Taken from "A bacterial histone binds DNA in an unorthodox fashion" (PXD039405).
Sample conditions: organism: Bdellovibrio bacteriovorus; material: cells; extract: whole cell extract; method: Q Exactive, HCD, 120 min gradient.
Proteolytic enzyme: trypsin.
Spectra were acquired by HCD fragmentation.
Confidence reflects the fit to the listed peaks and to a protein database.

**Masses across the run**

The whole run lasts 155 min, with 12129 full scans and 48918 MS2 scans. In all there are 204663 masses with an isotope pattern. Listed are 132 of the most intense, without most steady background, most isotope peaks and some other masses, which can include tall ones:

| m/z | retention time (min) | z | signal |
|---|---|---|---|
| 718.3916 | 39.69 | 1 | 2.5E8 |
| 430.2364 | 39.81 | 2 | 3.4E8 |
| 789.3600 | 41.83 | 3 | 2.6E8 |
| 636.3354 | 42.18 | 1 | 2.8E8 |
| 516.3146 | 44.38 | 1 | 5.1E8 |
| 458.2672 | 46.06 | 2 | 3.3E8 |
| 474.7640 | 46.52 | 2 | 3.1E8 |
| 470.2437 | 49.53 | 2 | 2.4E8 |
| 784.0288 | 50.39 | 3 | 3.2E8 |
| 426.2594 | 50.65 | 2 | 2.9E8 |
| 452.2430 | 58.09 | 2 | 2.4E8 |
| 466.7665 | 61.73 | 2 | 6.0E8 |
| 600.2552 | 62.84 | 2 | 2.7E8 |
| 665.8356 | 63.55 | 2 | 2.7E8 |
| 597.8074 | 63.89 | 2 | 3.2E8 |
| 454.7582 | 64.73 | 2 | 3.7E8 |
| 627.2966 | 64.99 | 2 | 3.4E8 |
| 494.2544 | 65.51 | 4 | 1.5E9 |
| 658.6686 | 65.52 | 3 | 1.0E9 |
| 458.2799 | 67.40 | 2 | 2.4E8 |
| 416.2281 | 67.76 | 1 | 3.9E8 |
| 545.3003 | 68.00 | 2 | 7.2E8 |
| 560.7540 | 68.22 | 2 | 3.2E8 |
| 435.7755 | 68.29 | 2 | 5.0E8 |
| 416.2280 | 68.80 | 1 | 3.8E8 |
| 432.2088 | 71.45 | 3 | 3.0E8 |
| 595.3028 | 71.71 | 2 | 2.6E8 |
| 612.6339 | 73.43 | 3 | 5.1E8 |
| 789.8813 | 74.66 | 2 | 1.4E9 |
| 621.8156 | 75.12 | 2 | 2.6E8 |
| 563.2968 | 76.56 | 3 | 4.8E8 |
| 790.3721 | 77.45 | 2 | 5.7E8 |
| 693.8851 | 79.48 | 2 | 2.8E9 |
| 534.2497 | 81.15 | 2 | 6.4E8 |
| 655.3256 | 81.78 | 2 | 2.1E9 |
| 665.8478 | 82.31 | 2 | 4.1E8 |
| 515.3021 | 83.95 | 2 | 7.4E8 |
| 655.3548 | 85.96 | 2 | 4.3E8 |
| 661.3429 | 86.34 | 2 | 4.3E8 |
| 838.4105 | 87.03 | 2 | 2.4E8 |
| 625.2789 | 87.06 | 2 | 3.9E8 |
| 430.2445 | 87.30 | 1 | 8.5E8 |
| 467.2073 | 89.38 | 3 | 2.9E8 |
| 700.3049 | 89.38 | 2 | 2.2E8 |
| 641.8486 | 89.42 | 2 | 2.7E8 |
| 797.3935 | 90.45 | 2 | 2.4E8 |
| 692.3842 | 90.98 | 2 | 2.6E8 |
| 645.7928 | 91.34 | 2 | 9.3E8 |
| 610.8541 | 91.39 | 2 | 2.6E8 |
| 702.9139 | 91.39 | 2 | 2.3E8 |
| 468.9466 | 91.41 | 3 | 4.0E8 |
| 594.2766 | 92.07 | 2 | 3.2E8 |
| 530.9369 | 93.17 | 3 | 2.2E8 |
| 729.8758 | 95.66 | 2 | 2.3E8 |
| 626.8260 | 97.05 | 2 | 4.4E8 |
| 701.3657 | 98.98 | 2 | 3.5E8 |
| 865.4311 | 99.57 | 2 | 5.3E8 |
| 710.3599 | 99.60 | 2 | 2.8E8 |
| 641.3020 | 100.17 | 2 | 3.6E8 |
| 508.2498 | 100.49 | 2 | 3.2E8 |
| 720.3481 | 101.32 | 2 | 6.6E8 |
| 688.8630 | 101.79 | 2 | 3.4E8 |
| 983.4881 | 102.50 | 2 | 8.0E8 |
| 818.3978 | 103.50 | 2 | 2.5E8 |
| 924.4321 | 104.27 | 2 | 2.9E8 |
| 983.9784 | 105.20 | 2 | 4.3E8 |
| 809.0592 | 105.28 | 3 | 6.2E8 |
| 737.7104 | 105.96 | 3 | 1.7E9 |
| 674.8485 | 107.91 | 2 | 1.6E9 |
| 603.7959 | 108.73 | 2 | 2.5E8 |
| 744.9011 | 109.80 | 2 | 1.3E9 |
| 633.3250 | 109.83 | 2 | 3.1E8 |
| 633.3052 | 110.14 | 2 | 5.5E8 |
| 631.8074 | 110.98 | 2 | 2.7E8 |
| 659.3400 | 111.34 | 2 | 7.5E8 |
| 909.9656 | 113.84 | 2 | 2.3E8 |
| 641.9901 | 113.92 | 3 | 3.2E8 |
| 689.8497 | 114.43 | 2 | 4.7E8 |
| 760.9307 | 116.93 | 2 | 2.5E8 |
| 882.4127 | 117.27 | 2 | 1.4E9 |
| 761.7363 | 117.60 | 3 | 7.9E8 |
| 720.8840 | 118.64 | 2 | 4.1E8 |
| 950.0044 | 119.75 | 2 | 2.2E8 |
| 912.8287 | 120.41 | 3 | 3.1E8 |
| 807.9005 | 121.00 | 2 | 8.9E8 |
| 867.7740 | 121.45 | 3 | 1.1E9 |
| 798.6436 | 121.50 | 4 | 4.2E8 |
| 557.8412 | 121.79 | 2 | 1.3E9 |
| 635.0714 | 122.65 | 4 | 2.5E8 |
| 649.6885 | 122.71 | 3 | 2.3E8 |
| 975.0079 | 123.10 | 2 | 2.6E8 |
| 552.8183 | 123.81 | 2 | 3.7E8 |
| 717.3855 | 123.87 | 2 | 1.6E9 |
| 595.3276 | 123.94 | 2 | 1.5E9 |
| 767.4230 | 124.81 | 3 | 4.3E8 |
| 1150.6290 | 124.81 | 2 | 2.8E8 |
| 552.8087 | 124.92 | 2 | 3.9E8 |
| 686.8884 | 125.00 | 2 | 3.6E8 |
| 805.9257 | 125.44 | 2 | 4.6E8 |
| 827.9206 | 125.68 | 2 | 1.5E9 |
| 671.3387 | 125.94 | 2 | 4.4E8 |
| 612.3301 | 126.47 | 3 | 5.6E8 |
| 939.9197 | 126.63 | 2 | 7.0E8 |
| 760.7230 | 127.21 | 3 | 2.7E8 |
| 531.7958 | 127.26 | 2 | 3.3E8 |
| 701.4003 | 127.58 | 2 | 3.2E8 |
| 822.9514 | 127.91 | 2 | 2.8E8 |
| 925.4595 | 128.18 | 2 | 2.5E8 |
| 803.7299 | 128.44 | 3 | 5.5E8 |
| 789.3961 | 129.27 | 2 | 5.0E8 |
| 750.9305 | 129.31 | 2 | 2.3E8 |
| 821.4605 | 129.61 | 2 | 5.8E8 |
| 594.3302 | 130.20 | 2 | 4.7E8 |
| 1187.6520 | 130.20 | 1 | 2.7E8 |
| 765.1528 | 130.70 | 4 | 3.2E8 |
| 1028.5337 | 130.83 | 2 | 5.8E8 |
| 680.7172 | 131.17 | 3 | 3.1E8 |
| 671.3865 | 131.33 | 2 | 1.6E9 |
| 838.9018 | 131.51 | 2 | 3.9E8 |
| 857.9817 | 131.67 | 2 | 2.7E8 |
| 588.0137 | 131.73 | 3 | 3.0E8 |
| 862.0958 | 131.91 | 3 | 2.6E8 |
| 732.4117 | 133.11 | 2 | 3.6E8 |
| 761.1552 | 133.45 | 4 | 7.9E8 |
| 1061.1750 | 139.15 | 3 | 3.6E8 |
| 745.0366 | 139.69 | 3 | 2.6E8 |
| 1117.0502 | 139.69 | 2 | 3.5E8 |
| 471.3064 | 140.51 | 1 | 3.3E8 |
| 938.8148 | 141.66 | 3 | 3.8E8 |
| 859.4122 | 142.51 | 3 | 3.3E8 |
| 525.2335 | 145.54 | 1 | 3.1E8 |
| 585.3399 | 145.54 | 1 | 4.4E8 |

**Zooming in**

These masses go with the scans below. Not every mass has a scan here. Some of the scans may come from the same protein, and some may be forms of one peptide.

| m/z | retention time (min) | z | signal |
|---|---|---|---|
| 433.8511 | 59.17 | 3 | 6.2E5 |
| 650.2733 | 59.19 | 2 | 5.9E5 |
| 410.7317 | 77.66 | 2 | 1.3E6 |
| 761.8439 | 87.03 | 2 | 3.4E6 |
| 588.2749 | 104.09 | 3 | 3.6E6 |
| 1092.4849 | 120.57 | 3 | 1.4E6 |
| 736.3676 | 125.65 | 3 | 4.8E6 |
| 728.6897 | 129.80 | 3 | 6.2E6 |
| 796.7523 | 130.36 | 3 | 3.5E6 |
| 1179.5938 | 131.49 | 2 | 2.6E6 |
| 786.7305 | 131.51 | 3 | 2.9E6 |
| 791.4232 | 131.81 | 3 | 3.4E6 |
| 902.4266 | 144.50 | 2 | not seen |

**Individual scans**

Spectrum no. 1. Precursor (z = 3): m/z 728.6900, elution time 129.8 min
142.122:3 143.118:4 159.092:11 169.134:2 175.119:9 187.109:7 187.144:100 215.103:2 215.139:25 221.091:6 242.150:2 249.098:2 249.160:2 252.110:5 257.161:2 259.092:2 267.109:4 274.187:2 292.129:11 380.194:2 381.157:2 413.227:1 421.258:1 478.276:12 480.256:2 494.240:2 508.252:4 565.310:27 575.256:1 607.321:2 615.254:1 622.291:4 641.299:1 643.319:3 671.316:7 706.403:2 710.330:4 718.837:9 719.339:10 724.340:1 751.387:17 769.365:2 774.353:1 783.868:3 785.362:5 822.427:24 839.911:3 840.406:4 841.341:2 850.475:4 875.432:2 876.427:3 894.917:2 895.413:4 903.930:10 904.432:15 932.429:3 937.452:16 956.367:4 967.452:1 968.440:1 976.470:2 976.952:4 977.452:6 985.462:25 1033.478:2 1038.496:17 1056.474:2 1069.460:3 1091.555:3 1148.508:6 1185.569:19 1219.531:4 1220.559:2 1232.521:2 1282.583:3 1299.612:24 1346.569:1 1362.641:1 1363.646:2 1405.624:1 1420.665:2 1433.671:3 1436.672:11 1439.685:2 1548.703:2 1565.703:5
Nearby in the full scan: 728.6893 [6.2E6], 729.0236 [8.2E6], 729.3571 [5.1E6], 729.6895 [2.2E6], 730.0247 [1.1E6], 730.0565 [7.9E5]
Identified fragments: imm W 159.092; y1 175.119; a2 187.144; b2 215.139; int YG 221.091; int GAL 242.150; int EH-H2O 249.098; int HN 252.110; y2-NH3 257.161; int EH 267.109; y2 274.187; int YGA 292.129; int LEH 380.194; y3 421.258; y4 478.276; int LEHN 494.240; y5 565.310; y11-H2O(2+) 641.299; y12-NH3(2+) 710.330; y12(2+) 718.837; y12(2+) isotope 719.339; y6 751.387; y13-H2O(2+) 774.353; y7 822.427; y14(2+) 839.911; y14(2+) isotope 840.406; y16-H2O(2+) 894.917; y16-NH3(2+) 895.413; y16(2+) 903.930; y16(2+) isotope 904.432; y8 937.452; y17-NH3(2+) 976.952; y17-NH3(2+) isotope 977.452; y17(2+) 985.462; y9 1038.496; y10 1185.569; y11-NH3 1282.583; y11 1299.612; b12 1362.641; b13 1433.671; y12 1436.672; y13 1565.703
Match: TLYGALEHNFTDAWSGFVR (almost certain)
Source protein: Vitamin B12 transporter BtuB (btuB, P06129, Escherichia coli)

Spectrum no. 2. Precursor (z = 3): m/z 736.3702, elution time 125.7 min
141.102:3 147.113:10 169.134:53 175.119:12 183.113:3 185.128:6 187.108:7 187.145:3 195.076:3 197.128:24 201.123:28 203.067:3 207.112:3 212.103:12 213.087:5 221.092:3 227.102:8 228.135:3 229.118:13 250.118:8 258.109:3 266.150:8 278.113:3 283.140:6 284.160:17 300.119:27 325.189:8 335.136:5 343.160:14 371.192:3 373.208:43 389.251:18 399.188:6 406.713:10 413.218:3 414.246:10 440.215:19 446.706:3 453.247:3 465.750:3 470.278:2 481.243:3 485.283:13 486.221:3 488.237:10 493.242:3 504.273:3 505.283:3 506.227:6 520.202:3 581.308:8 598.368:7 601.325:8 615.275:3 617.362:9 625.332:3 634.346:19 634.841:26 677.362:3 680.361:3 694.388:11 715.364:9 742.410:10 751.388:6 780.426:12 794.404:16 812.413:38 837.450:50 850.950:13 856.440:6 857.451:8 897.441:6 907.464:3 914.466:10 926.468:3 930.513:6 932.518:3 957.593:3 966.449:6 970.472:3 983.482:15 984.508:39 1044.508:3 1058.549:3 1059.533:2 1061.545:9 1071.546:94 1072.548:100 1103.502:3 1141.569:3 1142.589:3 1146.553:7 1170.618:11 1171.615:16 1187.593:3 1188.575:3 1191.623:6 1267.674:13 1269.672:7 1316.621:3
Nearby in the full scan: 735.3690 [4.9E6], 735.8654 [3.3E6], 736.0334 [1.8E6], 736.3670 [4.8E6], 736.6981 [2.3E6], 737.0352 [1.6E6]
Identified fragments: a2 141.102; y1 147.113; y3(2+) 187.108; b3 283.140; int PNL 325.189; int YGN 335.136; int NLD 343.160; y3 373.208; y7(2+) 406.713; int NLGQ 413.218; int PNLD 440.215; b5 453.247; int LYGF 481.243; y4 488.237; b6 581.308; y5 601.325; b7-NH3 677.362; b7 694.388; y6 715.364; y7-H2O 794.404; y7 812.413; b8 857.451; b9-NH3 897.441; b9 914.466; y8 926.468; y9-NH3 966.449; y9 983.482; b10-NH3 1044.508; y19-H2O(2+) 1059.533; b10 1061.545; y10 1146.553
Match: APNLGQLYGFYGNPNLDPEK (highly likely)
Source protein: Vitamin B12 transporter BtuB (btuB, P06129, Escherichia coli)

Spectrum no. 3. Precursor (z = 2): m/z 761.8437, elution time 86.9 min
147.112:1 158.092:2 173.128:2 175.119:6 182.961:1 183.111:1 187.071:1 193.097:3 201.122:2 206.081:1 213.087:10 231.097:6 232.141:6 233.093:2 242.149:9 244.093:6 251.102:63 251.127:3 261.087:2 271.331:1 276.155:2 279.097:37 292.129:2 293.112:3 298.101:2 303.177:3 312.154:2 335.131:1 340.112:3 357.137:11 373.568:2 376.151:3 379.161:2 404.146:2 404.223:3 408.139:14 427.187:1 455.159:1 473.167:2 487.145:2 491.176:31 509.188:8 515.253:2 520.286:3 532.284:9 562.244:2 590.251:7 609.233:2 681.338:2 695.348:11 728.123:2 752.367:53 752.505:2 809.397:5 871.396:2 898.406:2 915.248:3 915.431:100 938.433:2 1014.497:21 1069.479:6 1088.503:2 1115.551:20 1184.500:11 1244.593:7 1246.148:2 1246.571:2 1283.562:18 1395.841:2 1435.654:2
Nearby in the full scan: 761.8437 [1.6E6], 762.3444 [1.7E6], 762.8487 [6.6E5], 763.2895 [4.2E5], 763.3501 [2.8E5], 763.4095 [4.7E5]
Identified fragments: y1-NH3 158.092; int TV-CO 173.128; y1 175.119; int TV-H2O 183.111; int TV 201.122; int ET-H2O 213.087; int ET 231.097; y2 232.141; a2 251.102; b2-H2O 261.087; b2 279.097; int YQ 292.129; int YE 293.112; y3 303.177; y4 404.223; b3 408.139; b4-H2O 491.176; b4 509.188; y5-NH3 515.253; y5 532.284; b5-H2O 590.251; y6 695.348; y7 752.367; y8-NH3 898.406; y8 915.431; y9 1014.497; y10 1115.551; y11 1244.593
Match: DYETVYGYQTAGR (almost certain)
Source protein: Vitamin B12 transporter BtuB (btuB, P06129, Escherichia coli)

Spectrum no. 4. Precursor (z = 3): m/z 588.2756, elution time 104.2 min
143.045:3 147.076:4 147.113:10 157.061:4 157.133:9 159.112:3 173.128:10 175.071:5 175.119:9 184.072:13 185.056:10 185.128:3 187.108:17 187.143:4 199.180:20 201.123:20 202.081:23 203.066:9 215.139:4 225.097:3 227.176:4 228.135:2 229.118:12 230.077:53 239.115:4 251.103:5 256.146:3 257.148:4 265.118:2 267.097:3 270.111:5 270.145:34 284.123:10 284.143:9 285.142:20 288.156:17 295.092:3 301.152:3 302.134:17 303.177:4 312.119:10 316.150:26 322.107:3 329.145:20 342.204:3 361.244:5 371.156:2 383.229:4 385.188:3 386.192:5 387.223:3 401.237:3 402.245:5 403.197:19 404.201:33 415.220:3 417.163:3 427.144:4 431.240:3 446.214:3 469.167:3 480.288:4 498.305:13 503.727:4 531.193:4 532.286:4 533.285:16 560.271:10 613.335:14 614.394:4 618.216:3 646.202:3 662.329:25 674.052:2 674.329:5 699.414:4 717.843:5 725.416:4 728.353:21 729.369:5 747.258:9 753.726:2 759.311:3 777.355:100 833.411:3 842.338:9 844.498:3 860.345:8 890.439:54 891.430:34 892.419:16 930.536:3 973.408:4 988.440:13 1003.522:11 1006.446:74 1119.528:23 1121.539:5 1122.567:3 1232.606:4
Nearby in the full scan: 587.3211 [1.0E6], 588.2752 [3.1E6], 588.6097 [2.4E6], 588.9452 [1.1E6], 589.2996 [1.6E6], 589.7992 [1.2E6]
Identified fragments: y1 147.113; a2 202.081; b2 230.077; int DVS-H2O 284.123; a3 301.152; int DVS 302.134; b3-NH3 312.119; int SDL 316.150; b3 329.145; int DLI 342.204; y3 361.244; int VSDL 415.220; int DVSD 417.163; y7(2+) 446.214; int DDHT 469.167; y4-H2O 480.288; y4 498.305; y8(2+) 503.727; y9(2+) 560.271; y5 613.335; y11(2+) 674.329; y12(2+) 717.843; y6 728.353; y7 891.430; y8-H2O 988.440; y8 1006.446; y9 1119.528; y10 1232.606
Match: NDVSDLIDYDDHTLK (almost certain)
Source protein: Vitamin B12 transporter BtuB (btuB, P06129, Escherichia coli)

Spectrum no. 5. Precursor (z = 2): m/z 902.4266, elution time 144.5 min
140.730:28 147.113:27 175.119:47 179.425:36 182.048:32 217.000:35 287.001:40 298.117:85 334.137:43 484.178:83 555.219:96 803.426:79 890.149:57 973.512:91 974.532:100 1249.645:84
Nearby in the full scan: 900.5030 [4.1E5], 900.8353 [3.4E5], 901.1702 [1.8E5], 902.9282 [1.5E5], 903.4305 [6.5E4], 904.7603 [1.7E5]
Identified fragments: y1 175.119; b2 298.117; int FEG 334.137; b4 484.178; b5 555.219; y7 803.426; y9 973.512; y11 1249.645
Match: (-17.03)-QWEGAFEGLTAGVNWR (highly likely)
Source protein: Vitamin B12 transporter BtuB (btuB, P06129, Escherichia coli)

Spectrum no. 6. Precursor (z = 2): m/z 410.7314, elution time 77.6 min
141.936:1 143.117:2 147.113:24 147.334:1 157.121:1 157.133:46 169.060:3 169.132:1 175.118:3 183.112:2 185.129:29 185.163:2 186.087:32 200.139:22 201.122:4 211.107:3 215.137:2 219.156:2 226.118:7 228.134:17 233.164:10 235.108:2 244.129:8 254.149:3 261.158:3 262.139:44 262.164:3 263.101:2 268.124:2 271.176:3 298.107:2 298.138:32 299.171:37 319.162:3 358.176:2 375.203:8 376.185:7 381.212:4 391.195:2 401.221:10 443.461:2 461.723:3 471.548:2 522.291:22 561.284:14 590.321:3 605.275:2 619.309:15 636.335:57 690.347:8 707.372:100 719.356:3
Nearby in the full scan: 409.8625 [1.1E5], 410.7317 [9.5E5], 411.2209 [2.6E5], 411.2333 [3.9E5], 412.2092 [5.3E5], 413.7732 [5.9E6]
Identified fragments: y1 147.113; a2 157.133; b2 185.129; int AN 186.087; int NL-CO 200.139; int NL 228.134; int LF-CO 233.164; int FD-CO 235.108; y2-H2O 244.129; int LF 261.158; y2 262.139; int FD 263.101; a3 271.176; b3 299.171; int NLF 375.203; int LFD 376.185; y3-H2O 391.195; y4 522.291; y5-NH3 619.309; y5 636.335; y6-NH3 690.347; y6 707.372
Match: IANLFDK (about even) or LANLFDK (about even)
Source protein: Vitamin B12 transporter BtuB (btuB, P06129, Escherichia coli)

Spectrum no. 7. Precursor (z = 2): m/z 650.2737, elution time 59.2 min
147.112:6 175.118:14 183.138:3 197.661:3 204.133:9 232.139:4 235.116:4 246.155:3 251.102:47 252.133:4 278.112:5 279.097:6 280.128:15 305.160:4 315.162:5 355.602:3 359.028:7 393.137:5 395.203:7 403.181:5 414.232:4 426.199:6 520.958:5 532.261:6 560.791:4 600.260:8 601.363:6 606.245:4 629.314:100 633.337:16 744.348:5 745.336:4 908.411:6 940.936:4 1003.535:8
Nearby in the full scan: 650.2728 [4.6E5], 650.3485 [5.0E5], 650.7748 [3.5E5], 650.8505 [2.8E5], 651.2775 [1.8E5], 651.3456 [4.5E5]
Identified fragments: y1 175.118; y2 232.139; int PH 235.116; a2 251.102; int YN 278.112; b2 279.097; y5(2+) 315.162; b3 393.137; y3 395.203; y4 532.261; y5 629.314; y6 744.348
Match: DYNYDPHYGR (almost certain)
Source protein: Vitamin B12 transporter BtuB (btuB, P06129, Escherichia coli)

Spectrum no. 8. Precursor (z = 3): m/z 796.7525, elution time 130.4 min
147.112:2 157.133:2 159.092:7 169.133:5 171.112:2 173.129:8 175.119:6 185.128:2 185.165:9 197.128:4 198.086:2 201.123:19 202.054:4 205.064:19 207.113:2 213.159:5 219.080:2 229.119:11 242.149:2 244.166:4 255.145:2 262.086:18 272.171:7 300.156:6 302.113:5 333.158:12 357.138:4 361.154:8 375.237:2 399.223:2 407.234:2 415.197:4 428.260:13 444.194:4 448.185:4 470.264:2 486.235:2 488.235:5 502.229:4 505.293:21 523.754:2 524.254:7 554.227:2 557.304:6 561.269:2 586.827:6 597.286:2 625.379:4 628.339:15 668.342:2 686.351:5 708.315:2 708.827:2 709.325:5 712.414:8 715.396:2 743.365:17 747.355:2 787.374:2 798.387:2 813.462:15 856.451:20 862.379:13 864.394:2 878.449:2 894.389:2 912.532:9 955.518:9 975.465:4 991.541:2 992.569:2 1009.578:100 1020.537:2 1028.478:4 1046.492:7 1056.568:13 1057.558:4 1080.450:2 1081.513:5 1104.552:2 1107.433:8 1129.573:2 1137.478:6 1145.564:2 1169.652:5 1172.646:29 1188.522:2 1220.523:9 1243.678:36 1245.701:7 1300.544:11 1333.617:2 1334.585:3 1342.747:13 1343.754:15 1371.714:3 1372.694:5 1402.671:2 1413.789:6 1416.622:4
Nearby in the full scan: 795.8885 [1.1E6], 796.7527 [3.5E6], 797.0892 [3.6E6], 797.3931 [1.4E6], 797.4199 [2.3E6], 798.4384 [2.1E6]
Identified fragments: int LA-CO 157.133; imm W 159.092; int PV-CO 169.133; int AV 171.112; int SL-CO 173.129; y1 175.119; int LA 185.128; int PV 197.128; b3-CH4SO 198.086; int SL 201.123; b2 205.064; int DL 229.119; int AVA 242.149; b3 262.086; int DLA 300.156; int WD 302.113; a4 333.158; b4 361.154; y3 375.237; int DLAV 399.223; y7(2+) 407.234; int LWD 415.197; b5 448.185; int WDLA 486.235; int SLWD 502.229; y9(2+) 505.293; b6 561.269; y10(2+) 586.827; y5 625.379; y6 712.414; b7 747.355; y7 813.462; b8 862.379; y8 912.532; b9 975.465; y9 1009.578; b10-H2O 1028.478; b10 1046.492; b11 1145.564; y10 1172.646; y11 1243.678; y12 1342.747; y12 isotope 1343.754; y13 1413.789
Match: M(+15.99)GGVSLWDLAVAYPVTSHLTVR (almost certain)
Source protein: Vitamin B12 transporter BtuB (btuB, P06129, Escherichia coli)

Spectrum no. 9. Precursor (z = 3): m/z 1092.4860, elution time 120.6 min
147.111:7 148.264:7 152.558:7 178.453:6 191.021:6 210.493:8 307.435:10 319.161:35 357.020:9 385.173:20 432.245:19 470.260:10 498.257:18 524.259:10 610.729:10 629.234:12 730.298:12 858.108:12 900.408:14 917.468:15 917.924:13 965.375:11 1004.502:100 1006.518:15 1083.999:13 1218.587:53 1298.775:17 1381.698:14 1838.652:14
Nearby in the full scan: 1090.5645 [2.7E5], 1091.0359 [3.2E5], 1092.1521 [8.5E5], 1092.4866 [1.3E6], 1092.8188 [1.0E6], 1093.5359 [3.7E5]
Identified fragments: y1 147.111; y3 319.161; int EPGT 385.173; y4 432.245; int PGTEI 498.257; b6 629.234; b9 900.408; y8 917.468; y9 1004.502; y11 1218.587
Match: DEPGTEISAGWGSNSYQNYDVSTQQQLGDK selected as M+1 (highly likely)
Source protein: Vitamin B12 transporter BtuB (btuB, P06129, Escherichia coli)

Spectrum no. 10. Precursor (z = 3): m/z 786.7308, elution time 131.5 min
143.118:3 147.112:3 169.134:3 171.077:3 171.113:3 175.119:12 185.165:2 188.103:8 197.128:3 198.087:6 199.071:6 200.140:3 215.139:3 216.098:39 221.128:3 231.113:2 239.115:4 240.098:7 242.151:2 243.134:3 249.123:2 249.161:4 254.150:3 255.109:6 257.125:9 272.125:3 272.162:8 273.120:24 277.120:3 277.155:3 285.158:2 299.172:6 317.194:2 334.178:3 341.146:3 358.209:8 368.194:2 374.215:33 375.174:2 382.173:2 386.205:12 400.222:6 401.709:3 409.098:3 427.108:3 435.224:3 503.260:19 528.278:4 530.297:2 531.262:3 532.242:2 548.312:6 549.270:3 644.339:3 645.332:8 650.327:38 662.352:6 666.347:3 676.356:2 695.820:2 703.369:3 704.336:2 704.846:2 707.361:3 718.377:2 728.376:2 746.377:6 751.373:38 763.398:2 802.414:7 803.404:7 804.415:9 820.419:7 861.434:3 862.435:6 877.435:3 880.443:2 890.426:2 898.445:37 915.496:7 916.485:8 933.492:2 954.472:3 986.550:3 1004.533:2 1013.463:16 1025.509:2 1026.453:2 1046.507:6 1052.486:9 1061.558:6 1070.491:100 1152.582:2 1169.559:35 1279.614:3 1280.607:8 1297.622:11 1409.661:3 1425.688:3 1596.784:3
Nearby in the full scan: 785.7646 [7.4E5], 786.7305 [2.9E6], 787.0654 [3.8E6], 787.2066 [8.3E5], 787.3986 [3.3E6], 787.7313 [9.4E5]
Identified fragments: int GI-CO 143.118; int GI 171.113; y1 175.119; a2 188.103; int LT-H2O 197.128; b2-H2O 198.087; b2-NH3 199.071; int LT 215.139; b2 216.098; int FT-CO 221.128; int FT-H2O 231.113; int LQ 242.151; int FT 249.123; int IY-CO 249.161; int TGI-H2O 254.150; b3-H2O 255.109; int QQ 257.125; int VGD 272.125; int TGI 272.162; b3 273.120; int FE 277.120; int IY 277.155; int QVG 285.158; int GLQ 299.172; y3 317.194; int GIY 334.178; a4 358.209; b4-H2O 368.194; y4 374.215; b4 386.205; int TGLQ 400.222; int TGIY 435.224; y5 503.260; b5-H2O 531.262; b5-NH3 532.242; b5 549.270; b6-H2O 644.339; b6-NH3 645.332; y6 650.327; b6 662.352; y13-H2O(2+) 704.336; b7-NH3 746.377; y7 751.373; b7 763.398; b8-H2O 802.414; b8-NH3 803.404; b8 820.419; y8-H2O 880.443; y8 898.445; b9-H2O 915.496; b9-NH3 916.485; y9 1013.463; y10-H2O 1052.486; b10 1061.558; y10 1070.491; y11 1169.559; y12-H2O 1279.614; y12-NH3 1280.607; y12 1297.622; y13 1425.688
Match: NTGIYLTGLQQVGDFTFEGAAR (almost certain)
Source protein: Vitamin B12 transporter BtuB (btuB, P06129, Escherichia coli)

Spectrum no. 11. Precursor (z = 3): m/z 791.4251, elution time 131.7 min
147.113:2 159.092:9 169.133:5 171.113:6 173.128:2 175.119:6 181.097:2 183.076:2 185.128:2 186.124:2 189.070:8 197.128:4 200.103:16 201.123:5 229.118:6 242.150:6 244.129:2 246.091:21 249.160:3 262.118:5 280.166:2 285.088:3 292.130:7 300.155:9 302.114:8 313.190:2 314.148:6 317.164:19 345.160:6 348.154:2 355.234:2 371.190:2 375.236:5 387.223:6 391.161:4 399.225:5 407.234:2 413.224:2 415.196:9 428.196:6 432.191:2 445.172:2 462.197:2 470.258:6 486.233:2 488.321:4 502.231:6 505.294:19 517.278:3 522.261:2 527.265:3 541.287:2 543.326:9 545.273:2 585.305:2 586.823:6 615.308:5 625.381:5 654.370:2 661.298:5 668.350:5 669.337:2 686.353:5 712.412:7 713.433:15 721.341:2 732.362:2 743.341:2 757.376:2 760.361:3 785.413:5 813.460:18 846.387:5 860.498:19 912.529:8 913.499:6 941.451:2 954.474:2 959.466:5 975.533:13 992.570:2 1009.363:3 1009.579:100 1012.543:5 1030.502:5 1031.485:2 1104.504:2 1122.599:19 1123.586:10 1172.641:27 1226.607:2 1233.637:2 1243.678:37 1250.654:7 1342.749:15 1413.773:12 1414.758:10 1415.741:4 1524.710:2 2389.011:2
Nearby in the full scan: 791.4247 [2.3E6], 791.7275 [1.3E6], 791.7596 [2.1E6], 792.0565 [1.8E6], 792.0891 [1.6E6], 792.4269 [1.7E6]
Relative to scan 8, this peptide measures about 15.98 Da lighter. Shared peaks include scan 8's y8, y9, y9(2+), y10, y10(2+), y11, y12 and y13. Moved by the same mass: that scan's b6 to 545.273, b8 to 846.387, b9 to 959.466, b10 to 1030.502.
Identified fragments: imm W 159.092; int PV-CO 169.133; int AV 171.113; int SL-CO 173.128; y1 175.119; int LA 185.128; b2 189.070; int PV 197.128; int SL 201.123; int DL 229.118; int AVA 242.150; int GVS 244.129; b3 246.091; int DLA 300.155; int WD 302.114; y5(2+) 313.190; a4 317.164; b4 345.160; int LAVA 355.234; y3 375.236; int DLAV 399.225; y7(2+) 407.234; int LWD 415.196; b5 432.191; int WDLA 486.233; y4 488.321; int SLWD 502.231; y9(2+) 505.294; a6 517.278; b6-H2O 527.265; b6 545.273; y10(2+) 586.823; y5 625.381; y6 712.412; prec-H2O(3+) 785.413; y7 813.460; b8 846.387; y8 912.529; b9-H2O 941.451; b9 959.466; y9 1009.579; b10 1030.502; y10 1172.641; y11 1243.678; y12 1342.749; y13 1413.773
Match: MGGVSLWDLAVAYPVTSHLTVR (highly likely)
Source protein: Vitamin B12 transporter BtuB (btuB, P06129, Escherichia coli)

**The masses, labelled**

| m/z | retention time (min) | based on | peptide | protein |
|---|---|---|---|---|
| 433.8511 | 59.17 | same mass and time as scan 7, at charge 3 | DYNYDPHYGR | btuB |
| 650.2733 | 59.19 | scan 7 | DYNYDPHYGR | btuB |
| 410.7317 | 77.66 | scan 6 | IANLFDK (I or L uncertain) | btuB |
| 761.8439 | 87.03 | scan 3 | DYETVYGYQTAGR | btuB |
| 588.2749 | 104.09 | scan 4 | NDVSDLIDYDDHTLK | btuB |
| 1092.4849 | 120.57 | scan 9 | DEPGTEISAGWGSNSYQNYDVSTQQQLGDK selected as M+1 | btuB |
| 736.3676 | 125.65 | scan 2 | APNLGQLYGFYGNPNLDPEK | btuB |
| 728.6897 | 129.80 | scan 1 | TLYGALEHNFTDAWSGFVR | btuB |
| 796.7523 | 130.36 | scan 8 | M(+15.99)GGVSLWDLAVAYPVTSHLTVR | btuB |
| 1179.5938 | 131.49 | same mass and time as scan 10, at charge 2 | NTGIYLTGLQQVGDFTFEGAAR | btuB |
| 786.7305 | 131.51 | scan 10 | NTGIYLTGLQQVGDFTFEGAAR | btuB |
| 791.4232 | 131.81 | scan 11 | MGGVSLWDLAVAYPVTSHLTVR | btuB |
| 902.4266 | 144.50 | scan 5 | (-17.03)-QWEGAFEGLTAGVNWR | btuB |

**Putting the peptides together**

- Scans 1, 2, 3, 4, 5, 6, 7, 8, 9, 10 and 11: 10 peptides of Vitamin B12 transporter BtuB (btuB, P06129, Escherichia coli). These scans cover residues 154-183, 221-239, 294-303, 357-378, 415-434, 437-452, 458-472, 561-582 and 585-604 of its 614 residues.